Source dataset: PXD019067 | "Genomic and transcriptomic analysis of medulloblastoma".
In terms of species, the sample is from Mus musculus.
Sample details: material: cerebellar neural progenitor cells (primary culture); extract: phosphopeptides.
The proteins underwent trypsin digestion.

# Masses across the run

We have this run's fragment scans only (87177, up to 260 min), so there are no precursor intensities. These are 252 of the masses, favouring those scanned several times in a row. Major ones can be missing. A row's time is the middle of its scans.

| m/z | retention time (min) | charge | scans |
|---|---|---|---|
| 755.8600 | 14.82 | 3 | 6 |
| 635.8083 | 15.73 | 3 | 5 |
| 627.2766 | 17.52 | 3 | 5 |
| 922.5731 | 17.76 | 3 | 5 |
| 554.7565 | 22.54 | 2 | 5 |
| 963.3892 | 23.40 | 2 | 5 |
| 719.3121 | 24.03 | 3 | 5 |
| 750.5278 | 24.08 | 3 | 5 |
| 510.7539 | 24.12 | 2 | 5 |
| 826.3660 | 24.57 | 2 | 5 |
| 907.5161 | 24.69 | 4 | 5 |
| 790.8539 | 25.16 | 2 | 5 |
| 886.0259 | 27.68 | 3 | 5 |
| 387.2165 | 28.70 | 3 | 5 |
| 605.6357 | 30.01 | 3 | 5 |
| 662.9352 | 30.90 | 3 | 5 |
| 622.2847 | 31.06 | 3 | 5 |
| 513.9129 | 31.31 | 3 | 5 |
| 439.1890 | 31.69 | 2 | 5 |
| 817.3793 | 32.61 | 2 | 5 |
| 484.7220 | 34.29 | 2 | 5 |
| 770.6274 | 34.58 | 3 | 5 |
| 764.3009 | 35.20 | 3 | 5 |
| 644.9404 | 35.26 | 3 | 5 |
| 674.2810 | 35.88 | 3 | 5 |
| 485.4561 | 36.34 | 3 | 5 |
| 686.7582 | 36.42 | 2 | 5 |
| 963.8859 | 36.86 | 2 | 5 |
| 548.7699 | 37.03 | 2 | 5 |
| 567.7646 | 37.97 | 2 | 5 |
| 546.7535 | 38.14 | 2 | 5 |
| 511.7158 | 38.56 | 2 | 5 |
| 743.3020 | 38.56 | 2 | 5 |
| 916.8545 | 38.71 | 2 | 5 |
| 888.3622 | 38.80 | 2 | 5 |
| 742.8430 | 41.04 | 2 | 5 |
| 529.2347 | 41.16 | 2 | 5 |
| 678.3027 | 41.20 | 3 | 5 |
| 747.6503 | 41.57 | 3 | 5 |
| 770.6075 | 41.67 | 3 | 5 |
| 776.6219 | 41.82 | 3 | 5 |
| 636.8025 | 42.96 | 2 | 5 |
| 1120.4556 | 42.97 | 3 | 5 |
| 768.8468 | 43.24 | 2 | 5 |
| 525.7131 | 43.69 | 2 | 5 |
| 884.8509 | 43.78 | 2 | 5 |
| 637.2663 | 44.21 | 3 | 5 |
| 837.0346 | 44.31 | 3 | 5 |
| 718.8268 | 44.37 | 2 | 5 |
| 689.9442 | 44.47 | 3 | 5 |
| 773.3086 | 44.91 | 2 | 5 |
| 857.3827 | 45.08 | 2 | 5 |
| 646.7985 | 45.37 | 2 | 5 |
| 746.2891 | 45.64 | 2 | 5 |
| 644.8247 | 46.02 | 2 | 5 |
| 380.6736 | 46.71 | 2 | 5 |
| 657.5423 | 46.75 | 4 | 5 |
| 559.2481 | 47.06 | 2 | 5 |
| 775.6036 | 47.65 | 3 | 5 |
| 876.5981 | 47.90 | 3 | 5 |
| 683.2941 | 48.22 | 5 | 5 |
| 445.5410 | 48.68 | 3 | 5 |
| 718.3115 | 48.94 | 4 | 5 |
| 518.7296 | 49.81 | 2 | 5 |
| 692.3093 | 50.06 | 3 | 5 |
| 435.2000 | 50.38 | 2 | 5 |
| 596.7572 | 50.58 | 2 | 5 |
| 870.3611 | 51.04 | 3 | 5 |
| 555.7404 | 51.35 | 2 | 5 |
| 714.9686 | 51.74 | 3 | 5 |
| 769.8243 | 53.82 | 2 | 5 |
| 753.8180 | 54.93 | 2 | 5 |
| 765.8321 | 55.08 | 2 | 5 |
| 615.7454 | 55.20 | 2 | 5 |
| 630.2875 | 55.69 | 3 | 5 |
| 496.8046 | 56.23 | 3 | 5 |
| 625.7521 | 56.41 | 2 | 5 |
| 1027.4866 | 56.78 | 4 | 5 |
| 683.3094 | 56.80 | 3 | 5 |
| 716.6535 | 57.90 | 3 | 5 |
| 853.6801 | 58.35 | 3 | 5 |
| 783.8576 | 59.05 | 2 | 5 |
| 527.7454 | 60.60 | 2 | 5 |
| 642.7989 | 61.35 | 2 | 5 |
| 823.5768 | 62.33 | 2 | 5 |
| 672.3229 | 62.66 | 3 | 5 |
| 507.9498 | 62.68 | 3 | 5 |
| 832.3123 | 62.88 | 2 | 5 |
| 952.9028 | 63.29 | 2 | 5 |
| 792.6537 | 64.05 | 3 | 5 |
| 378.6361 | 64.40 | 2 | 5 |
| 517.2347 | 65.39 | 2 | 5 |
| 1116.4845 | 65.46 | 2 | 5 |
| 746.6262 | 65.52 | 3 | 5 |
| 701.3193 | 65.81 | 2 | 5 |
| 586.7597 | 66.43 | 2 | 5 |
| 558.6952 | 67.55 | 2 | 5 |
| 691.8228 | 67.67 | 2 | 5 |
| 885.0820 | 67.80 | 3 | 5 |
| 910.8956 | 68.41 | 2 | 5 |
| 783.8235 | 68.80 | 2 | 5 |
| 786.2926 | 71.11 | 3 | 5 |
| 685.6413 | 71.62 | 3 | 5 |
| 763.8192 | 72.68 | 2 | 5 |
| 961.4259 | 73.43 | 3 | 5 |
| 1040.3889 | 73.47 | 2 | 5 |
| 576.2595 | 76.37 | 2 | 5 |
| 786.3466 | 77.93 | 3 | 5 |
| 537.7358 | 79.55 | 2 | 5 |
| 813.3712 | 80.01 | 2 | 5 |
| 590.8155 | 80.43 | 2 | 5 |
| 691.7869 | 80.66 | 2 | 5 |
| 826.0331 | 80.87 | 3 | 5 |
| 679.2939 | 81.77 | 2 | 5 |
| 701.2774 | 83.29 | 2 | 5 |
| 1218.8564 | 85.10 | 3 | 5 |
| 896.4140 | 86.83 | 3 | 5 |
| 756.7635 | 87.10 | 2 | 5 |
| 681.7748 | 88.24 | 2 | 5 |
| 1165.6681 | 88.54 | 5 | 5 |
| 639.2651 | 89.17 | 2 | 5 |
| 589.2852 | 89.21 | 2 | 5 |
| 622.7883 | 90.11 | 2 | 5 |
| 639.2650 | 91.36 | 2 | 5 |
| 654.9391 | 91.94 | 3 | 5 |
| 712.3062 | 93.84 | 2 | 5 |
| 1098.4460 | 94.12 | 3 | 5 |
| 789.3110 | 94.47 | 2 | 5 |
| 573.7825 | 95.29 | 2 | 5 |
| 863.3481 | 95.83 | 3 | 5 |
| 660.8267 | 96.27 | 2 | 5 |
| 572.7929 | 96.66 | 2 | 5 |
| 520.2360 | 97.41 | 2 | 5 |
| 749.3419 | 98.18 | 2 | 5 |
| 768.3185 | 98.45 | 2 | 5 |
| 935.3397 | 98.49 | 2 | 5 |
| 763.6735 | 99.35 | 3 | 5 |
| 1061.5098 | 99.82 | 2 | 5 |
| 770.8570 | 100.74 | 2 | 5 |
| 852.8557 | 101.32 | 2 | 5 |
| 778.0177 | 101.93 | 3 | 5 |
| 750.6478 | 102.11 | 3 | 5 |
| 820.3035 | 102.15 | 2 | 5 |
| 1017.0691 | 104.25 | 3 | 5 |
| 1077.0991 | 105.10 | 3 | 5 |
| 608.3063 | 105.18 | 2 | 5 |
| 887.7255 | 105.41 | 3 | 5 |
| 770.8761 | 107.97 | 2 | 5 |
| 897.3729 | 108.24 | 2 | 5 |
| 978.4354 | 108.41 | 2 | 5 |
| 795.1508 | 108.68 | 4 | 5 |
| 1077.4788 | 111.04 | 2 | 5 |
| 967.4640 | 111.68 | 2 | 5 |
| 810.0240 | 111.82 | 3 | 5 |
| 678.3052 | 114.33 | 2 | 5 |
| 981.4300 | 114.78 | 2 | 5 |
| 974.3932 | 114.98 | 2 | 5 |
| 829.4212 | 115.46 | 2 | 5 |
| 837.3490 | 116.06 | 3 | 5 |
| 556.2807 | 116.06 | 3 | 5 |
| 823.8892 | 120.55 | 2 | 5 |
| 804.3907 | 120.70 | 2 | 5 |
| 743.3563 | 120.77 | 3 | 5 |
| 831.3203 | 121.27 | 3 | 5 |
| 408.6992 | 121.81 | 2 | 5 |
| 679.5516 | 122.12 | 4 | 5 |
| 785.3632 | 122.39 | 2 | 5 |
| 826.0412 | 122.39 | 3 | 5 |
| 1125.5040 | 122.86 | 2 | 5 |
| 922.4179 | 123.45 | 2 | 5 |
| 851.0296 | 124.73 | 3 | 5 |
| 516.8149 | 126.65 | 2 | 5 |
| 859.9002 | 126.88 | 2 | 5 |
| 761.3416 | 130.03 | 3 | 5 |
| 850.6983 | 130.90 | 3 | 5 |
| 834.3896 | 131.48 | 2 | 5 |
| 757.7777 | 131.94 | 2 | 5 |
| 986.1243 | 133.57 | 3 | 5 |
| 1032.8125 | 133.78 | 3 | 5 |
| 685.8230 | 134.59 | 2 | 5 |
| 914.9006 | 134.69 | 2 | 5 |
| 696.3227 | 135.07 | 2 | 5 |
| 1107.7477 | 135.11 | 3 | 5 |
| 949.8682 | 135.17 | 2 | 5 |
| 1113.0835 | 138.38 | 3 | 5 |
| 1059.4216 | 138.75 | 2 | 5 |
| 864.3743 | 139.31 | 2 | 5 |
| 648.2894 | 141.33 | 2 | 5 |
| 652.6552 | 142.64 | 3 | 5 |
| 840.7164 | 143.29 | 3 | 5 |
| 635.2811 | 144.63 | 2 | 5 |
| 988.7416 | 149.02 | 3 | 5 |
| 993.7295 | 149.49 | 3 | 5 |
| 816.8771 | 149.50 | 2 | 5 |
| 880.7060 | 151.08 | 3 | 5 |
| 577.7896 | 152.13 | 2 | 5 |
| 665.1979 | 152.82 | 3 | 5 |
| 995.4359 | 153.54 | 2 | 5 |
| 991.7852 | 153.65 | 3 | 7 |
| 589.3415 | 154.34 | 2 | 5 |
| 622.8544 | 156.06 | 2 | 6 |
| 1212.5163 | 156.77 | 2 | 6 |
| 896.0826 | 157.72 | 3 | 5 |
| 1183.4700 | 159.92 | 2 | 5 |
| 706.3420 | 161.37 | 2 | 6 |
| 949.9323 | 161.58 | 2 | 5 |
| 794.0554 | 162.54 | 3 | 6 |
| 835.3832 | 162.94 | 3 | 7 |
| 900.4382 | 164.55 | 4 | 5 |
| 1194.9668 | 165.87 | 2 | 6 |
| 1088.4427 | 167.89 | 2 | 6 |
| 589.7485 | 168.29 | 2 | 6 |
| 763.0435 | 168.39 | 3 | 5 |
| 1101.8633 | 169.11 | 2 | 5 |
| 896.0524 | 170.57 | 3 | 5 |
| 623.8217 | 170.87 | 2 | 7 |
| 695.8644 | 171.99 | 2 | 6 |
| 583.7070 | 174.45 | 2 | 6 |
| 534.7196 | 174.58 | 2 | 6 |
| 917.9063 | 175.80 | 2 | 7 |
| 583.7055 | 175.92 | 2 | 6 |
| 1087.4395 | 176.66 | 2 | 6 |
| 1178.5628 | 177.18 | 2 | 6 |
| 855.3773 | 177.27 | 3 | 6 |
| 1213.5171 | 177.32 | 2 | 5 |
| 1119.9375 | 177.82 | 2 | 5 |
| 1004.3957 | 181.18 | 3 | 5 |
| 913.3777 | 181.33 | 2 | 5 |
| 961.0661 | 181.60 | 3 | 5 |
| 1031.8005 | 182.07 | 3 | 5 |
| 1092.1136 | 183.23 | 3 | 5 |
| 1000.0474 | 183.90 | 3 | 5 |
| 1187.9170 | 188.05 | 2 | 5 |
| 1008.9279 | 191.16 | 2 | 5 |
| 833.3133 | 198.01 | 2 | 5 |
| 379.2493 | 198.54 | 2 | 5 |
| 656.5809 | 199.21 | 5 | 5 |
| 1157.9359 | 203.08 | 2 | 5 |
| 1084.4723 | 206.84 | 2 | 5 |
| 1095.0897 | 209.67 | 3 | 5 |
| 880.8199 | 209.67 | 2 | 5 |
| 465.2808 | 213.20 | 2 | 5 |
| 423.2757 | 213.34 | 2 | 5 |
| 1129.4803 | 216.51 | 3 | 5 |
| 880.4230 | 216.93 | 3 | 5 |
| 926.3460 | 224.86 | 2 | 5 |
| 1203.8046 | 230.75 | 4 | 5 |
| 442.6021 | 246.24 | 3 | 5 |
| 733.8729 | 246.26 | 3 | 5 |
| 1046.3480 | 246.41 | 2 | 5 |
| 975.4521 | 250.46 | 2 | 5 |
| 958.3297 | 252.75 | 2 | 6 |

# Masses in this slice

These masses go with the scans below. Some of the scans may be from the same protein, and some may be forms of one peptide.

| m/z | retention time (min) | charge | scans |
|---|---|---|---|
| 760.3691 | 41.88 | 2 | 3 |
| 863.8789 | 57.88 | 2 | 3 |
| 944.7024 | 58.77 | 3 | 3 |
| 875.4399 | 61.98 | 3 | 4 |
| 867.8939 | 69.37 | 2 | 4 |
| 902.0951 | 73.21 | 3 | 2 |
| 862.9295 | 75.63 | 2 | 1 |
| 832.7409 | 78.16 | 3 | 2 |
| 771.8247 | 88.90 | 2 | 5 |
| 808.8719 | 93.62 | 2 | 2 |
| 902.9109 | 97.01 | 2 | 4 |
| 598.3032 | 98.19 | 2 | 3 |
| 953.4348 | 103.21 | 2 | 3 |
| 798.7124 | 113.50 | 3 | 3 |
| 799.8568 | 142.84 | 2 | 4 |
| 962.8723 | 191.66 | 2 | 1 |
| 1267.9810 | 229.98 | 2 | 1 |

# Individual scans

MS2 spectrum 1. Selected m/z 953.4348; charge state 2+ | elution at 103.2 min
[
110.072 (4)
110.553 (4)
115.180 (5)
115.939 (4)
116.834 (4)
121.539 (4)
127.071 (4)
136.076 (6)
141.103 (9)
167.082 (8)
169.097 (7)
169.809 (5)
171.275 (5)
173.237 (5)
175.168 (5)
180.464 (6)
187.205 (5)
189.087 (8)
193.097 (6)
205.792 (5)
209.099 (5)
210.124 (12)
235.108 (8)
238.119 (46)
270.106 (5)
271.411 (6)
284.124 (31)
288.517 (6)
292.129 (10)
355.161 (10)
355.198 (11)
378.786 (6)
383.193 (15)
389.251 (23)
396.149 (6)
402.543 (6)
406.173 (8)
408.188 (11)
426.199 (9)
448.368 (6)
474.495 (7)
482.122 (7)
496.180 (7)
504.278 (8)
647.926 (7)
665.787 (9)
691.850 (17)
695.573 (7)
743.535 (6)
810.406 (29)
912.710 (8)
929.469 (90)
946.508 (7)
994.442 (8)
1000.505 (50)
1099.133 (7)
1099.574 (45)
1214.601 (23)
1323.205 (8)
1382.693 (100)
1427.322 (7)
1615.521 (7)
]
Labelled peaks:
internal PA-CO: 141.10
internal PA: 169.10
b2: 189.09
internal PAD: 284.12
b4-H3PO4: 355.16
internal PADV: 383.19
y3: 389.25
b5-H3PO4: 426.20
y4: 504.28
y13^2: 691.85
y16-H3PO4^2: 810.41
y8: 929.47
y9: 1000.51
y10: 1099.57
y11: 1214.60
y13: 1382.69
Best hit: STS[+79.9663]PAPADVAPAQEDLRT 0.99
Source protein: Ras GTPase-activating protein-binding protein 1 (G3bp1, P97855)

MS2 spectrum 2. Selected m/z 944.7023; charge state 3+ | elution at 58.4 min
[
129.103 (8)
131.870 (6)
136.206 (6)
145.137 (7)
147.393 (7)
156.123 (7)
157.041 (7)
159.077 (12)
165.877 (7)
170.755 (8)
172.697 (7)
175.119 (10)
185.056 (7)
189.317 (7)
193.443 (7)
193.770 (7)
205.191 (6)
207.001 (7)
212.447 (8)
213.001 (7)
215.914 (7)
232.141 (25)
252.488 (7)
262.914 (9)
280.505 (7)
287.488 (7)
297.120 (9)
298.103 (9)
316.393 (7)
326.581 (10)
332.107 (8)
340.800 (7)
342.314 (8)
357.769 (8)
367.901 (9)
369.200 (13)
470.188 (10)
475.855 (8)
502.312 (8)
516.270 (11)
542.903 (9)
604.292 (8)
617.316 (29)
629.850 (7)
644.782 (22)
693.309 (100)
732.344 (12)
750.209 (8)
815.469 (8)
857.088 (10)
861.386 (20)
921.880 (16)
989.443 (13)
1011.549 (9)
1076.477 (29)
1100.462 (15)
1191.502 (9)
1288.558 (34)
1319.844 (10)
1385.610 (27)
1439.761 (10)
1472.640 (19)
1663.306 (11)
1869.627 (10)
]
Labelled peaks:
b2: 159.08
y1: 175.12
y2: 232.14
y3: 369.20
y4: 516.27
y5: 617.32
y11^2: 644.78
y12^2: 693.31
y6: 732.34
y7: 861.39
y17-H3PO4^2: 921.88
y8: 989.44
y9: 1076.48
y21-H3PO4^2: 1100.46
y10: 1191.50
y11: 1288.56
y12: 1385.61
y13: 1472.64
Best hit: GTSDSSSGNVS[+79.9663]EGDSPPDSQEDTFHGR 0.80; alternatively GTSDSSSGNVSEGDS[+79.9663]PPDSQEDTFHGR 0.15
Source protein: PHD finger protein 10 (Phf10, K4DI61)

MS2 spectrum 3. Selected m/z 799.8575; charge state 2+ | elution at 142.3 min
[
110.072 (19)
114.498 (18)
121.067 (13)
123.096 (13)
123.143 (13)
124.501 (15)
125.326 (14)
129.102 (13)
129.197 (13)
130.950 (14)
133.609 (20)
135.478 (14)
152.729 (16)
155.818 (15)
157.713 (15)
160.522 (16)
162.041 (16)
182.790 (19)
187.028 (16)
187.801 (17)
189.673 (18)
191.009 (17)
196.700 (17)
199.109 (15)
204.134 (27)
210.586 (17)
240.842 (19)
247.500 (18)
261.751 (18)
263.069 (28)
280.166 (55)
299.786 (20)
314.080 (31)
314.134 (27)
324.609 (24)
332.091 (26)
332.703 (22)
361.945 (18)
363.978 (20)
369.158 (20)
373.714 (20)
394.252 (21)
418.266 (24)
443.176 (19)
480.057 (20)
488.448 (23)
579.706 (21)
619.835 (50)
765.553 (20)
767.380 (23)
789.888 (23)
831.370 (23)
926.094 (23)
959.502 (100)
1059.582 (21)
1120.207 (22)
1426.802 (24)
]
Labelled peaks:
y1-H2O: 129.10
y2: 204.13
b2: 263.07
internal PES: 314.13
b3-H3PO4: 332.09
y4: 418.27
internal PESE: 443.18
y12-H3PO4^2: 619.84
y9: 959.50
Best hit: DM[+15.9949]S[+79.9663]PLPESEVTLGK 0.90
Source protein: Microtubule-associated protein 4 (Map4, P27546)

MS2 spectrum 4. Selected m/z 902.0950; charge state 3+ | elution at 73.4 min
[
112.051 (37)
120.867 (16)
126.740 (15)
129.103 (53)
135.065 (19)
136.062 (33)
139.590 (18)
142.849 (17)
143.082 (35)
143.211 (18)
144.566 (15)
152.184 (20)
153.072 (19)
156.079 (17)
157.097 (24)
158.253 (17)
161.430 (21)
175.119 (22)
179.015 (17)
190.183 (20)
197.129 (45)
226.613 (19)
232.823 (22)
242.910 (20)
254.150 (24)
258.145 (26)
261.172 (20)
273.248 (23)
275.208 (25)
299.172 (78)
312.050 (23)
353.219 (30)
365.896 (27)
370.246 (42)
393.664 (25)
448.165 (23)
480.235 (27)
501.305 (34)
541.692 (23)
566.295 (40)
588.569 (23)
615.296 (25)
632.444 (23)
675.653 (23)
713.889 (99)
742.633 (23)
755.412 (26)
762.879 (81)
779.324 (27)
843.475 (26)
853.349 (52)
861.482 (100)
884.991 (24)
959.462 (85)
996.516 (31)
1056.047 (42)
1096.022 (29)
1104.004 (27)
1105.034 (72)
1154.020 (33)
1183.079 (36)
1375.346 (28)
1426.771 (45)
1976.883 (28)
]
Labelled peaks:
y1-H2O: 129.10
b2: 143.08
internal GVT: 258.15
y2: 275.21
b4: 299.17
y8^2: 480.24
y4: 501.31
internal PPNKE: 566.30
y13-H3PO4^2: 713.89
y13^2: 762.88
y8-H3PO4: 861.48
y8: 959.46
y20-H3PO4^2: 1105.03
y20^2: 1154.02
y22-H3PO4^2: 1183.08
y13-H3PO4: 1426.77
Best hit: AAVGVTGNDITT[+79.9663]PPNKEPPPS[+79.9663]PEKK 0.65; alternatively AAVGVT[+79.9663]GNDITTPPNKEPPPS[+79.9663]PEKK 0.10; alternatively AAVGVTGNDIT[+79.9663]TPPNKEPPPS[+79.9663]PEKK 0.10
Source protein: Microtubule-associated protein 4 (Map4, P27546)

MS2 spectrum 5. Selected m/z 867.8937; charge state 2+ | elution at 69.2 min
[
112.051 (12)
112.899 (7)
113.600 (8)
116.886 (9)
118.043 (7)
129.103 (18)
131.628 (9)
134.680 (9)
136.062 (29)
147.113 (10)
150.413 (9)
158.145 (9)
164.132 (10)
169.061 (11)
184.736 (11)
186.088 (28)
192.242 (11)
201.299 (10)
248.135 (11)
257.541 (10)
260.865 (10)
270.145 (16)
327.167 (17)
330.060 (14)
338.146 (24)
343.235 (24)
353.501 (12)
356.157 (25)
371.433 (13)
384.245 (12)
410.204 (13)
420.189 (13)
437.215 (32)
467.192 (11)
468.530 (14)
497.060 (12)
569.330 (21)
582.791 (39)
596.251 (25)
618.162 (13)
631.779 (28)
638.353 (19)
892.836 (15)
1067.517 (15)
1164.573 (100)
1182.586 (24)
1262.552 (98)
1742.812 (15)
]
Labelled peaks:
y1-H2O: 129.10
y1: 147.11
b2-NH3: 169.06
b2: 186.09
y3: 343.24
b4-H2O: 356.16
y5: 569.33
y11-H3PO4^2: 582.79
y11^2: 631.78
y6-H3PO4: 638.35
y10-H3PO4: 1067.52
y11-H3PO4: 1164.57
y11: 1262.55
Best hit: GQSTVPPC[+57.0215]TAS[+79.9663]PEPVK 0.90
Source protein: Microtubule-associated protein 4 (Map4, P27546)

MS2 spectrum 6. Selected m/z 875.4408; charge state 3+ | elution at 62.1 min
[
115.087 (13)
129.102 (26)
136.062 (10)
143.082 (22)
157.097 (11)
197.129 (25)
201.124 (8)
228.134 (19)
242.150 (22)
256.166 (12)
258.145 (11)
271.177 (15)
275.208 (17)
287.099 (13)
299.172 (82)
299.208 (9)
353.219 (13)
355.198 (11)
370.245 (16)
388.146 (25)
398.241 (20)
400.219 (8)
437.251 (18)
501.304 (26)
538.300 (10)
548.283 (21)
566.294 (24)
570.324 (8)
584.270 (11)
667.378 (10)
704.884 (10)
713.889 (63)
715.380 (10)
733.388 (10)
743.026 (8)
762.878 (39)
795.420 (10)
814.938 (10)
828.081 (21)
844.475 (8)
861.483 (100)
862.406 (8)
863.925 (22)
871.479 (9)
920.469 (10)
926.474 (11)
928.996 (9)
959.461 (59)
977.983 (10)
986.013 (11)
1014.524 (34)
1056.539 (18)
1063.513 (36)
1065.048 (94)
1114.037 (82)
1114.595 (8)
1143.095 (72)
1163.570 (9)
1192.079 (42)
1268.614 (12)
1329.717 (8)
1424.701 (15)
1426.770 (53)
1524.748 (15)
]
Labelled peaks:
a2: 115.09
y1-H2O: 129.10
b2: 143.08
internal VG: 157.10
internal VT: 201.12
internal AVG: 228.13
b3: 242.15
internal VGV: 256.17
internal KE: 258.15
a4: 271.18
y2: 275.21
internal GND: 287.10
b4: 299.17
internal KEP: 355.20
a5: 370.25
internal TGND: 388.15
b5: 398.24
internal PPNK: 437.25
y4: 501.30
b7-H2O: 538.30
internal PPNKE: 566.29
y5-H3PO4: 570.32
y6-H3PO4: 667.38
y13-H3PO4^2: 713.89
y13^2: 762.88
y15-H3PO4^2: 814.94
y23^3: 828.08
y8-H3PO4: 861.48
y7: 862.41
y15^2: 863.93
y16-H3PO4^2: 871.48
y16^2: 920.47
y17-H3PO4^2: 929.00
y8: 959.46
y17^2: 977.98
y18-H3PO4^2: 986.01
y19-H3PO4^2: 1014.52
y19^2: 1063.51
y20-H3PO4^2: 1065.05
y20^2: 1114.04
y22-H3PO4^2: 1143.10
y21^2: 1163.57
y22^2: 1192.08
y24-NH3^2: 1268.61
y12-H3PO4: 1329.72
y13-H3PO4: 1426.77
y13: 1524.75
Best hit: AAVGVTGNDITTPPNKEPPPS[+79.9663]PEKK 0.99
Source protein: Microtubule-associated protein 4 (Map4, P27546)

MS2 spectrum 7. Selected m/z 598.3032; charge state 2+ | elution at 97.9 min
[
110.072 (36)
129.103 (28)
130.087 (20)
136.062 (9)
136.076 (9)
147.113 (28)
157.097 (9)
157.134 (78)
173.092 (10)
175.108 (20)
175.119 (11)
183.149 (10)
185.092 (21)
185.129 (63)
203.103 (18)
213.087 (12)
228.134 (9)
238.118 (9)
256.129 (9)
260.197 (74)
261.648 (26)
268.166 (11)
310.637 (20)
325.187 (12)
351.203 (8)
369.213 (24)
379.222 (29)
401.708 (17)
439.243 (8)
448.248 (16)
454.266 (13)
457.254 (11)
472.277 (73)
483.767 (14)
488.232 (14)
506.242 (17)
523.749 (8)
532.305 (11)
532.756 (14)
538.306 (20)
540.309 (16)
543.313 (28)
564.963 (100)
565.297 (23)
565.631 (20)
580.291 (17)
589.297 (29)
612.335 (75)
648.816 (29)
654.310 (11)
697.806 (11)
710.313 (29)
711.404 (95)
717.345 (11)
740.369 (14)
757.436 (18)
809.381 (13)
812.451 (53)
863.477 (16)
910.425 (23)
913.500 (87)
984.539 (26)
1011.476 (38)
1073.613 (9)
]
Labelled peaks:
y1-H2O: 129.10
y1-NH3: 130.09
y1: 147.11
a2: 157.13
internal AT: 173.09
internal TT-CO: 175.11
internal PD-CO: 185.09
b2: 185.13
internal TT: 203.10
internal PD: 213.09
y2: 260.20
b3-H2O: 268.17
b4-H2O: 369.21
y4-H2O: 454.27
y9-H3PO4^2: 457.25
y4: 472.28
y9^2: 506.24
y10-H2O^2: 532.76
y5: 543.31
prec-H2O^2: 589.30
y6-H3PO4: 612.34
y6: 710.31
y7-H3PO4: 711.40
y7: 809.38
y8-H3PO4: 812.45
y8: 910.43
y9-H3PO4: 913.50
y10-H3PO4: 984.54
y9: 1011.48
Best hit: LATTVS[+79.9663]APDLK 0.99
Source protein: Microtubule-associated protein 4 (Map4, P27546)

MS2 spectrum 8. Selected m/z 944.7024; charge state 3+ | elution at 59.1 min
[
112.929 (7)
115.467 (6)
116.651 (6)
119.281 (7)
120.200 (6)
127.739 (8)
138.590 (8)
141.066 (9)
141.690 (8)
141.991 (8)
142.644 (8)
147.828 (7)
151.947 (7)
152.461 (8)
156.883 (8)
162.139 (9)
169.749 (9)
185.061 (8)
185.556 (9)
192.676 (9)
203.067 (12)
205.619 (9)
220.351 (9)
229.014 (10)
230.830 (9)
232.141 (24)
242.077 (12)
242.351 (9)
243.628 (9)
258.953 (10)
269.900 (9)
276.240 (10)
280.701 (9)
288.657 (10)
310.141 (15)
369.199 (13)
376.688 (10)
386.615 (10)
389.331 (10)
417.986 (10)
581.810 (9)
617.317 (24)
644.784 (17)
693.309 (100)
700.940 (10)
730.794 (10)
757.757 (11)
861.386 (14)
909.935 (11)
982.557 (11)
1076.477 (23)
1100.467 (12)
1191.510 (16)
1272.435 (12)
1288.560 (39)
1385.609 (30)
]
Labelled peaks:
b2-H2O: 141.07
internal SD: 203.07
y2: 232.14
internal PPD: 310.14
y3: 369.20
y5: 617.32
y11^2: 644.78
y12^2: 693.31
y7: 861.39
y9: 1076.48
y21-H3PO4^2: 1100.47
y10: 1191.51
y11: 1288.56
y12: 1385.61
Best hit: GTSDSSSGNVSEGDS[+79.9663]PPDSQEDTFHGR 0.35; alternatively GTSDSSS[+79.9663]GNVSEGDSPPDSQEDTFHGR 0.20; alternatively GTSDSSSGNVS[+79.9663]EGDSPPDSQEDTFHGR 0.20
Source protein: PHD finger protein 10 (Phf10, K4DI61), if the peptide is right

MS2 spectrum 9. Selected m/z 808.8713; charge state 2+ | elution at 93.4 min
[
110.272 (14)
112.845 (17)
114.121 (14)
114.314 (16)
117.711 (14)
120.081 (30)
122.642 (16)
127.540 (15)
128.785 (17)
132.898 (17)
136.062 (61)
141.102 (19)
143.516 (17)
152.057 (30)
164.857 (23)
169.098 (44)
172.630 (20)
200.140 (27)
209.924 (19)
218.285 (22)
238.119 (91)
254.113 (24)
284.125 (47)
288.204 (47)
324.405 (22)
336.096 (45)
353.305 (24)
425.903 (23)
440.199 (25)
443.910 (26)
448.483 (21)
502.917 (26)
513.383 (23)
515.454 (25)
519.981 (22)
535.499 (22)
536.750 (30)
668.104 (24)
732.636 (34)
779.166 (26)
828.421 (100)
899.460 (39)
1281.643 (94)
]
Labelled peaks:
b3-H3PO4: 238.12
internal PAD: 284.13
y2: 288.20
b3: 336.10
y7: 828.42
y8: 899.46
y12: 1281.64
Best hit: S[+79.9663]PAPADVAPAQEDLR 0.80
Source protein: Ras GTPase-activating protein-binding protein 1 (G3bp1, P97855), if the peptide is right

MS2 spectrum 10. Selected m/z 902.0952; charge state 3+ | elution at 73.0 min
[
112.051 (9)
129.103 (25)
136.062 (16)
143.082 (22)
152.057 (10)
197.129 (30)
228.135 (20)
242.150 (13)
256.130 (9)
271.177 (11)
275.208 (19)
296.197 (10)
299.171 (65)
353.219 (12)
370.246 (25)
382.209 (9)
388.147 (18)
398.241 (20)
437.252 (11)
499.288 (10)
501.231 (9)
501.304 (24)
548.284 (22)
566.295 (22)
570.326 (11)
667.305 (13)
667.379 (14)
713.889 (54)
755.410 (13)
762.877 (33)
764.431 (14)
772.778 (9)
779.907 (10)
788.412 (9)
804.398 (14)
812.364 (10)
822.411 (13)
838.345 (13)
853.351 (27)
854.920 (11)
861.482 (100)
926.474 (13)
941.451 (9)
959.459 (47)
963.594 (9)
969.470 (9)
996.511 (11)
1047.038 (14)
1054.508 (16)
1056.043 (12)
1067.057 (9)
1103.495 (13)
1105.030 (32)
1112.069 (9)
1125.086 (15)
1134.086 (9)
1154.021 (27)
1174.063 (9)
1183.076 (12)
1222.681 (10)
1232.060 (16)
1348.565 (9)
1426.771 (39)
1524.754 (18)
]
Relative to scan 6, this peptide measures about 79.96 Da heavier. The peaks in common include that scan's b3, b4, b5, y2, y4, y8, y13 and y13^2. Shifted by that mass, divided by the ion's charge: that scan's y19^2 to 1103.50, y20^2 to 1154.02, y22^2 to 1232.06.
Labelled peaks:
y1-H2O: 129.10
b2: 143.08
internal AVG: 228.14
b3: 242.15
a4: 271.18
y2: 275.21
b4: 299.17
a5: 370.25
internal TGND: 388.15
b5: 398.24
internal PPNK: 437.25
b6: 499.29
y4: 501.30
internal PPNKE: 566.30
y5-H3PO4: 570.33
y6-H3PO4: 667.38
y13-H3PO4^2: 713.89
y13^2: 762.88
y7-H3PO4: 764.43
y14-H3PO4^2: 804.40
y15-H3PO4^2: 854.92
y8-H3PO4: 861.48
y8-H2O: 941.45
y8: 959.46
y19-H3PO4^2: 1054.51
y19^2: 1103.50
y20-H3PO4^2: 1105.03
y20^2: 1154.02
y22-H3PO4^2: 1183.08
y22^2: 1232.06
y13-H3PO4: 1426.77
y13: 1524.75
Best hit: AAVGVTGNDITT[+79.9663]PPNKEPPPS[+79.9663]PEKK 0.98
Source protein: Microtubule-associated protein 4 (Map4, P27546)

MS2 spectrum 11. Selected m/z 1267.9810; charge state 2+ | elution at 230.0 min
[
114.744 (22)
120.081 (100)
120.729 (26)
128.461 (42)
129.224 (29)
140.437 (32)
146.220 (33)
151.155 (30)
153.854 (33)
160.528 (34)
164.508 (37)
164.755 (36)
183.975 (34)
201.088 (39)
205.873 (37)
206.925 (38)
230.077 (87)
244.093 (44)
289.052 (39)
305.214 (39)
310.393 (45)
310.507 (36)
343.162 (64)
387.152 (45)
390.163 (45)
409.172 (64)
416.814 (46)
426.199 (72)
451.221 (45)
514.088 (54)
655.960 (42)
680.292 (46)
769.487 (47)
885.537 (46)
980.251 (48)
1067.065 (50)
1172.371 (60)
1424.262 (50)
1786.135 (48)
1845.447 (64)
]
Labelled peaks:
b2: 230.08
y2-H2O: 244.09
b3: 343.16
y4: 390.16
b4-H2O: 426.20
Best hit: DNLTLWTSDS[+79.9663]AGEEC[+57.0215]DAAEGAEN 0.30; alternatively DNLTLWTS[+79.9663]DSAGEEC[+57.0215]DAAEGAEN 0.15; alternatively DNLTLWT[+79.9663]SDSAGEEC[+57.0215]DAAEGAEN 0.10
Source protein: 14-3-3 protein theta (Ywhaq, P68254), if the peptide is right

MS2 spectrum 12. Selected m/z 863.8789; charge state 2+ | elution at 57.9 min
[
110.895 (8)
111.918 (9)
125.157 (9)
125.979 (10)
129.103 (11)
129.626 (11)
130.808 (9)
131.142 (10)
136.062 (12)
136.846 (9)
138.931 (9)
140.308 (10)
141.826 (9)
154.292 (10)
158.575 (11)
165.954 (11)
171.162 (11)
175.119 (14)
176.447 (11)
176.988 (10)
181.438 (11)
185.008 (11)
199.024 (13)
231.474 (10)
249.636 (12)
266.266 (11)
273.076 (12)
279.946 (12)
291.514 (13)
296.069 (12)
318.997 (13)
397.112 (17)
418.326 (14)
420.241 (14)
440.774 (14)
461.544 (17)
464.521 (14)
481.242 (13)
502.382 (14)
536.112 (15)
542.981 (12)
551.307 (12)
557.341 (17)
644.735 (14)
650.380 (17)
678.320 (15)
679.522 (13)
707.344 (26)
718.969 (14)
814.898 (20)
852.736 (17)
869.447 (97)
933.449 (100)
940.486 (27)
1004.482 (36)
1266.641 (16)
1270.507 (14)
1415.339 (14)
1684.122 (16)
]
Labelled peaks:
y1: 175.12
b3: 397.11
y15-H3PO4^2: 707.34
prec-H3PO4^2: 814.90
y9-CH4SO: 869.45
y9: 933.45
y10-CH4SO: 940.49
y10: 1004.48
y14-CH4SO: 1266.64
Best hit: NTT[+79.9663]PTGAAPPAGM[+15.9949]TSTR 0.75; alternatively NT[+79.9663]TPTGAAPPAGM[+15.9949]TSTR 0.10; alternatively NTTPT[+79.9663]GAAPPAGM[+15.9949]TSTR 0.05
Source protein: Microtubule-associated protein 4 (Map4, P27546)

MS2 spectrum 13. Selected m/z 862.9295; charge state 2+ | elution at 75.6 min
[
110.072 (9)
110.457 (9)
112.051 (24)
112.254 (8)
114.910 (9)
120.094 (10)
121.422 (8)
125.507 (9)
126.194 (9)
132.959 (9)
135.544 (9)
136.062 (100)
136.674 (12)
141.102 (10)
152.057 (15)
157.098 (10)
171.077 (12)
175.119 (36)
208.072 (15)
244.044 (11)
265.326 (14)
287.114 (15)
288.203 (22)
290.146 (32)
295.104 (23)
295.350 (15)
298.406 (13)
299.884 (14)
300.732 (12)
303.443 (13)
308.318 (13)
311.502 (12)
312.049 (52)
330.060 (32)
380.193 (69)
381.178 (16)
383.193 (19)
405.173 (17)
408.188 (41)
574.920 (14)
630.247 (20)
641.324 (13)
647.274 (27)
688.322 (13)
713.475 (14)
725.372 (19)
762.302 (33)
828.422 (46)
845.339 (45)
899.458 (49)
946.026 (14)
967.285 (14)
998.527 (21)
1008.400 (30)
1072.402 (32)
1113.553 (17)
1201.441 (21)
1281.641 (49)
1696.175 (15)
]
Labelled peaks:
b2-H2O: 171.08
y1: 175.12
y2: 288.20
internal PADV: 383.19
y12^2: 641.32
y14^2: 725.37
y7: 828.42
y8: 899.46
y9: 998.53
y10: 1113.55
y12: 1281.64
Best hit: STSPAPADVAPAQEDLR 0.99
Source protein: Ras GTPase-activating protein-binding protein 1 (G3bp1, P97855)

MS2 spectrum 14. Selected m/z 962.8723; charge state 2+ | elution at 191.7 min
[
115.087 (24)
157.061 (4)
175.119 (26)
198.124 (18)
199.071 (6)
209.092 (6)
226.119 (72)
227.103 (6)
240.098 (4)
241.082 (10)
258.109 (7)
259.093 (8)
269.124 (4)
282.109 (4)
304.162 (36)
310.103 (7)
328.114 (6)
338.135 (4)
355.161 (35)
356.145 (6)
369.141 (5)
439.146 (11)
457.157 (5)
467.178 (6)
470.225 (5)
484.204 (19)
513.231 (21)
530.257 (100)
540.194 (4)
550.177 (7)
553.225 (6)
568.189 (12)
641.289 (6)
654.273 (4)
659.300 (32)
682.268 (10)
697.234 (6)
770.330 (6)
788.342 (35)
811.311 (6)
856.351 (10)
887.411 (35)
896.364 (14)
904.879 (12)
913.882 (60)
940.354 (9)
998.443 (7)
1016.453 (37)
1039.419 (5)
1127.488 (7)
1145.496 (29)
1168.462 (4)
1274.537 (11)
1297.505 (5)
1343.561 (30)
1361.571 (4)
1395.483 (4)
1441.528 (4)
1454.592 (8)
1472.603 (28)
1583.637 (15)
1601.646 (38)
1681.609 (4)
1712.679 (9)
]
Labelled peaks:
y1: 175.12
a2: 198.12
b2-NH3: 209.09
b2: 226.12
internal EP: 227.10
internal QE-H2O: 240.10
internal EE-H2O: 241.08
internal QE: 258.11
internal EE: 259.09
y2: 304.16
b3-NH3: 338.14
b3: 355.16
internal EEP: 356.15
b4-NH3: 467.18
b4: 484.20
y4-NH3: 513.23
y4: 530.26
b5-H3PO4: 553.23
y5-H2O: 641.29
y5: 659.30
b6-H3PO4: 682.27
y6-H2O: 770.33
y6: 788.34
b7-H3PO4: 811.31
y7: 887.41
prec-H3PO4^2: 913.88
b8-H3PO4: 940.35
y8-H2O: 998.44
y8: 1016.45
b9-H3PO4: 1039.42
y9-H2O: 1127.49
y9: 1145.50
b10-H3PO4: 1168.46
y10: 1274.54
b11-H3PO4: 1297.51
y11-H3PO4: 1343.56
b11: 1395.48
y11: 1441.53
y12-H3PO4: 1472.60
y13-H3PO4: 1601.65
y13-H2O: 1681.61
Best hit: PQEES[+79.9663]EEEVEEPEER 0.99
Source protein: Ras GTPase-activating protein-binding protein 1 (G3bp1, P97855)

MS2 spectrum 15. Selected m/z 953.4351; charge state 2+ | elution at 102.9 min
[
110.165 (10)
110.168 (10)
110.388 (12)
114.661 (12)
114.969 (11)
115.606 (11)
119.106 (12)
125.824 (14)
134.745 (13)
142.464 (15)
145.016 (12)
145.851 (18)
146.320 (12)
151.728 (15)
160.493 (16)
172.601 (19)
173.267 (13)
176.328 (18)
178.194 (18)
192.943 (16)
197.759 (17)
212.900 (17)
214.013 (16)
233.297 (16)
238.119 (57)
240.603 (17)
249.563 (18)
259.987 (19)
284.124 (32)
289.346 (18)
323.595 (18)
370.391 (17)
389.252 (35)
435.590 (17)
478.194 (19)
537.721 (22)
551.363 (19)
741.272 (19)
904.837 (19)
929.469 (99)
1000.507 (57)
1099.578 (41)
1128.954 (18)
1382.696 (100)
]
The same precursor as scan 1 and at about the same time. The peaks in common include that scan's y3, y8, y9, y10 and y13.
Labelled peaks:
internal PAD: 284.12
y3: 389.25
y8: 929.47
y9: 1000.51
y10: 1099.58
y13: 1382.70
Best hit: STS[+79.9663]PAPADVAPAQEDLRT 0.50; alternatively S[+79.9663]TSPAPADVAPAQEDLRT 0.30; alternatively ST[+79.9663]SPAPADVAPAQEDLRT 0.05
Source protein: Ras GTPase-activating protein-binding protein 1 (G3bp1, P97855)

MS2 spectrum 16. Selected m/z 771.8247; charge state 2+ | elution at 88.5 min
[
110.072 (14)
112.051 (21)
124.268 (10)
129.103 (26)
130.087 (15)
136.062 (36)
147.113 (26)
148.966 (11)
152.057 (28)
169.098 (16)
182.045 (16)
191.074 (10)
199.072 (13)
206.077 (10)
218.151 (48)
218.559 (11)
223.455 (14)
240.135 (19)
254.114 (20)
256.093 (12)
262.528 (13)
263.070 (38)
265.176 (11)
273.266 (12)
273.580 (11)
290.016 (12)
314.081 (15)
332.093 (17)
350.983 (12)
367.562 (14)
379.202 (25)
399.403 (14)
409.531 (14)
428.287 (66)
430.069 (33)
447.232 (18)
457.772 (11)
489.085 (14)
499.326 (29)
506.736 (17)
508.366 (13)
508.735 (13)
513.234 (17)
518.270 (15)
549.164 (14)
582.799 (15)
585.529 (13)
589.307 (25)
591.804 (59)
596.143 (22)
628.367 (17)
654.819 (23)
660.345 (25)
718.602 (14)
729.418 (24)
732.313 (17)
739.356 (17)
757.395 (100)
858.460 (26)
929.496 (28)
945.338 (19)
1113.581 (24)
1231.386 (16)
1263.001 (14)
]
Labelled peaks:
y1-H2O: 129.10
y1-NH3: 130.09
y1: 147.11
b2-CH4SO: 199.07
y2: 218.15
b2: 263.07
b3-H3PO4: 332.09
y4: 428.29
b3: 430.07
y5: 499.33
y12-H3PO4^2: 591.80
b5-H2O: 596.14
y6: 628.37
y7: 729.42
y8: 858.46
y9: 929.50
y11: 1113.58
Best hit: DM[+15.9949]S[+79.9663]PSAETEAPLAK 0.99
Source protein: Microtubule-associated protein 4 (Map4, P27546)

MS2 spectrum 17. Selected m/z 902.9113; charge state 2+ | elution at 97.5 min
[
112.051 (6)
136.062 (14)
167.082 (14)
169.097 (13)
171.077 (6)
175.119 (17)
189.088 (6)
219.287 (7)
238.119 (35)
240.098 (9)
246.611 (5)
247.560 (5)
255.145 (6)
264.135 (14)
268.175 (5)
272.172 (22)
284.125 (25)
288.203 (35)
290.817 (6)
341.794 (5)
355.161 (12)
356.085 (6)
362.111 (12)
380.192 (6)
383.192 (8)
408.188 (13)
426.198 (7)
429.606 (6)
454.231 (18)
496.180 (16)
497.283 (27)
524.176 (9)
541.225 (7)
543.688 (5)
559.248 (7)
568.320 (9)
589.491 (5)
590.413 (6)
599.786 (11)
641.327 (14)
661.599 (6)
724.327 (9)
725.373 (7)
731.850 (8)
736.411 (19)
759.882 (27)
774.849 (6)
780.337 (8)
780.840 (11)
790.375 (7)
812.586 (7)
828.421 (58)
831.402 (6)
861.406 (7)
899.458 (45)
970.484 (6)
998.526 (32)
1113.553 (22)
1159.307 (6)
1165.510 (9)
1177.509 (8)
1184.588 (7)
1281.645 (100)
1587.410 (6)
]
Against scan 13, this peptide measures about 79.96 Da heavier. The peaks in common include scan 13's y2, y7, y8, y9, y10, y12, y12^2 and y14^2.
Labelled peaks:
internal PA: 169.10
b2-H2O: 171.08
y1: 175.12
b2: 189.09
internal PAD: 284.13
y2: 288.20
b4-H3PO4: 355.16
b3: 356.09
internal PADV: 383.19
b5-H3PO4: 426.20
internal PADVA: 454.23
a5: 496.18
b5: 524.18
internal PAQED: 541.23
y12^2: 641.33
y14^2: 725.37
y15-H3PO4^2: 759.88
y7: 828.42
y8: 899.46
y9: 998.53
y10: 1113.55
y11: 1184.59
y12: 1281.65
Best hit: STS[+79.9663]PAPADVAPAQEDLR 0.99
Source protein: Ras GTPase-activating protein-binding protein 1 (G3bp1, P97855)

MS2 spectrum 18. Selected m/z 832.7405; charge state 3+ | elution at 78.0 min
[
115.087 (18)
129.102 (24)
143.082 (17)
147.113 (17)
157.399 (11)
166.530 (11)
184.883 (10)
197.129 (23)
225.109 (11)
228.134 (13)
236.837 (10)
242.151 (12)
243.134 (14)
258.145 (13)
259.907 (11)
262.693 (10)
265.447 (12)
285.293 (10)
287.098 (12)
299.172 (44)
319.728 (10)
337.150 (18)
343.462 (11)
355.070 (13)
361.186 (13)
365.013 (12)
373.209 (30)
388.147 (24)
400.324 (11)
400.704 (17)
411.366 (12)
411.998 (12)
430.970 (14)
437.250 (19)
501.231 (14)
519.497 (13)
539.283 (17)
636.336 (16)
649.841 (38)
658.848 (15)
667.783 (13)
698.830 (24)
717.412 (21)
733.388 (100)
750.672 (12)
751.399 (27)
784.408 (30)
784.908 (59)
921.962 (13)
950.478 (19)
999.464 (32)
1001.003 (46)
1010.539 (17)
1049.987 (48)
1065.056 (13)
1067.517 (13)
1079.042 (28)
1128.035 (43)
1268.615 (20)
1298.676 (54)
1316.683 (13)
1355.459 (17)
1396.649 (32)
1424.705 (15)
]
Relative to scan 6, the neutral mass is about 128.10 Da lighter. Recurring here: scan 6's b2, b3 and b4. Moved by the same mass, divided by the ion's charge: that scan's y4 to 373.21 (y3 here), y13 to 1396.65 (y12 here), y13^2 to 698.83 (y12^2 here), y19^2 to 999.46 (y18^2 here), y20^2 to 1049.99 (y19^2 here).
Labelled peaks:
a2: 115.09
y1-H2O: 129.10
b2: 143.08
y1: 147.11
internal AVG: 228.13
b3: 242.15
y2-H2O: 258.15
internal GND: 287.10
b4: 299.17
y3: 373.21
internal TGND: 388.15
internal PPNK: 437.25
y5-H3PO4: 539.28
y6-H3PO4: 636.34
y12-H3PO4^2: 649.84
y12^2: 698.83
y7-H3PO4: 733.39
b19-NH3^2: 921.96
y18-H3PO4^2: 950.48
y18^2: 999.46
y19-H3PO4^2: 1001.00
y19^2: 1049.99
y21-H3PO4^2: 1079.04
y21^2: 1128.04
y12-H3PO4: 1298.68
y12: 1396.65
Best hit: AAVGVTGNDITTPPNKEPPPS[+79.9663]PEK 0.90
Source protein: Microtubule-associated protein 4 (Map4, P27546)

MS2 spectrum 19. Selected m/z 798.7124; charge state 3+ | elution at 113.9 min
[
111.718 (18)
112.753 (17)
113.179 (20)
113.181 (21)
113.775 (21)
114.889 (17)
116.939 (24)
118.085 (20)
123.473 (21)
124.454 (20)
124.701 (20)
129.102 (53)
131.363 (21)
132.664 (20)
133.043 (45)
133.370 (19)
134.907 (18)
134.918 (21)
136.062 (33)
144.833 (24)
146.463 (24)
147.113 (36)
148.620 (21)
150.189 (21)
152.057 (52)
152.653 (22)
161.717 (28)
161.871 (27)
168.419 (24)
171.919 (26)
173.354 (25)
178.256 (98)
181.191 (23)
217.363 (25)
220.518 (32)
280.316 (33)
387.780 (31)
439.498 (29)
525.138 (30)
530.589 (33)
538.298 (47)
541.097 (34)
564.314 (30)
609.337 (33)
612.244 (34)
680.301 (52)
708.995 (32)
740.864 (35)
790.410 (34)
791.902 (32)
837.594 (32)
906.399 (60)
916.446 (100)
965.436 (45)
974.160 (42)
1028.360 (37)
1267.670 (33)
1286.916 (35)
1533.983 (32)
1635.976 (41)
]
Labelled peaks: nothing assigned
Best hit: none found

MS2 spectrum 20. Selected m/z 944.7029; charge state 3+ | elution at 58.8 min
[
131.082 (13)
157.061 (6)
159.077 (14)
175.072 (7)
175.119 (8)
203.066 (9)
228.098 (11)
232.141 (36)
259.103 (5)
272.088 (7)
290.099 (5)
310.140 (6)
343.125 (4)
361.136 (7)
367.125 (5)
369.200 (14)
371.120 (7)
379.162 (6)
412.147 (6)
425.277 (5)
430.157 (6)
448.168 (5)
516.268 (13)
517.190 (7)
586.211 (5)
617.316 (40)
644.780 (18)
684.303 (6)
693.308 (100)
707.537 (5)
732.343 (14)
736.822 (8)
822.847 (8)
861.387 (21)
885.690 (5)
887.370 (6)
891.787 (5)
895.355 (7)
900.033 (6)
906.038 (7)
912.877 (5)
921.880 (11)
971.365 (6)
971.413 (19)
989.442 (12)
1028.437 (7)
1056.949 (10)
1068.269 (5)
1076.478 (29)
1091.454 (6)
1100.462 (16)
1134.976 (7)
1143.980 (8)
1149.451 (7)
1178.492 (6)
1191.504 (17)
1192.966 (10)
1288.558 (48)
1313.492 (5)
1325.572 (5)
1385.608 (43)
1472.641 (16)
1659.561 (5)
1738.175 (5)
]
Labelled peaks:
a2: 131.08
internal SS-H2O: 157.06
b2: 159.08
internal SS: 175.07
y1: 175.12
internal SD: 203.07
b3-H2O: 228.10
y2: 232.14
internal SGN: 259.10
internal SDS-H2O: 272.09
internal SDS: 290.10
internal PPD: 310.14
b4-H2O: 343.13
b4: 361.14
y3: 369.20
b5-H2O: 430.16
b5: 448.17
y4: 516.27
b6-H2O: 517.19
y5: 617.32
y11^2: 644.78
y12-H2O^2: 684.30
y12^2: 693.31
y6: 732.34
y13^2: 736.82
y15^2: 822.85
y7: 861.39
y16^2: 887.37
y17-H3PO4^2: 921.88
y18-H3PO4^2: 971.41
y8: 989.44
y19-H3PO4^2: 1028.44
y20-H3PO4^2: 1056.95
y9: 1076.48
y21-H3PO4^2: 1100.46
y22-H3PO4^2: 1143.98
y21^2: 1149.45
y10: 1191.50
y22^2: 1192.97
y11: 1288.56
y12: 1385.61
y13: 1472.64
Best hit: GTSDSSSGNVS[+79.9663]EGDSPPDSQEDTFHGR 0.99
Source protein: PHD finger protein 10 (Phf10, K4DI61)

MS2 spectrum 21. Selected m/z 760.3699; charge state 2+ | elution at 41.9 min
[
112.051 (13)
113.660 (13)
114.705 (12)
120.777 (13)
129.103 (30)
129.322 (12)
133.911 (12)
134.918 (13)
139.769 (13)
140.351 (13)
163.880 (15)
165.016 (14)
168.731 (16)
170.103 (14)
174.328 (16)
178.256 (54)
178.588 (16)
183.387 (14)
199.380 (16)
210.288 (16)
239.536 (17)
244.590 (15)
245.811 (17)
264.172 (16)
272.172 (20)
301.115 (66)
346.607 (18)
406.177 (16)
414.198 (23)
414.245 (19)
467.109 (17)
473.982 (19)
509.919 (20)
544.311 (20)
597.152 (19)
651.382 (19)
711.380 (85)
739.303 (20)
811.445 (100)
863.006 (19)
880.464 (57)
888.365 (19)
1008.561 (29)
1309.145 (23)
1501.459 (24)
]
Labelled peaks:
y2: 272.17
b3: 301.12
b4: 414.20
y4: 414.25
prec-H3PO4^2: 711.38
y8: 811.45
b9-H3PO4: 880.46
y10-H3PO4: 1008.56
Best hit: DANIKS[+79.9663]PTAQAAPR 0.90
Source protein: Isoform 6 of KH domain-containing RNA-binding protein QKI (Qki, Q9QYS9-6)

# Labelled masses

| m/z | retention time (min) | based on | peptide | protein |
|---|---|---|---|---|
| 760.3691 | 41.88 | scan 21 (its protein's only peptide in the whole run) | DANIKS[+79.9663]PTAQAAPR | Qki (rests on one peptide) |
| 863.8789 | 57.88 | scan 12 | NTT[+79.9663]PTGAAPPAGM[+15.9949]TSTR (site uncertain) | Map4 |
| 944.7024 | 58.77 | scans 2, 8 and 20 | GTSDSSSGNVS[+79.9663]EGDSPPDSQEDTFHGR | Phf10 |
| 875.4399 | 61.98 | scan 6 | AAVGVTGNDITTPPNKEPPPS[+79.9663]PEKK | Map4 |
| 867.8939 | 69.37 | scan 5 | GQSTVPPC[+57.0215]TAS[+79.9663]PEPVK | Map4 |
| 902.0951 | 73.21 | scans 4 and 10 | AAVGVTGNDITT[+79.9663]PPNKEPPPS[+79.9663]PEKK | Map4 |
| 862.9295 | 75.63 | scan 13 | STSPAPADVAPAQEDLR | G3bp1 |
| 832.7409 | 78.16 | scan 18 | AAVGVTGNDITTPPNKEPPPS[+79.9663]PEK | Map4 |
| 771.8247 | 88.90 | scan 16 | DM[+15.9949]S[+79.9663]PSAETEAPLAK | Map4 |
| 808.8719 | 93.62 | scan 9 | S[+79.9663]PAPADVAPAQEDLR (uncertain) | G3bp1, if the peptide is right |
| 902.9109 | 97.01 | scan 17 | STS[+79.9663]PAPADVAPAQEDLR | G3bp1 |
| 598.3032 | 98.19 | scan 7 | LATTVS[+79.9663]APDLK | Map4 |
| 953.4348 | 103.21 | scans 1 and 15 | STS[+79.9663]PAPADVAPAQEDLRT | G3bp1 |
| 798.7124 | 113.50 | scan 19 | unknown | - |
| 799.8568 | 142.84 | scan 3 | DM[+15.9949]S[+79.9663]PLPESEVTLGK | Map4 |
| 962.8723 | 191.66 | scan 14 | PQEES[+79.9663]EEEVEEPEER | G3bp1 |
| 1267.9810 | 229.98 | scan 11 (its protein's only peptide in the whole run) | DNLTLWTSDS[+79.9663]AGEEC[+57.0215]DAAEGAEN (only a guess) | Ywhaq, if the peptide is right (rests on one peptide) |

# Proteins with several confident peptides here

- Scans 1, 13, 14, 15 and 17: 3 peptides of Ras GTPase-activating protein-binding protein 1 (G3bp1, P97855). These scans cover residues 145-159 and 229-246 of its 465 residues. Scan 9 may belong here too.
- Scans 3, 4, 5, 6, 7, 10, 12, 16 and 18: 7 peptides of Microtubule-associated protein 4 (Map4, P27546). These scans cover residues 473-486, 515-528, 588-603, 647-671, 845-861 and 896-906 of its 1125 residues.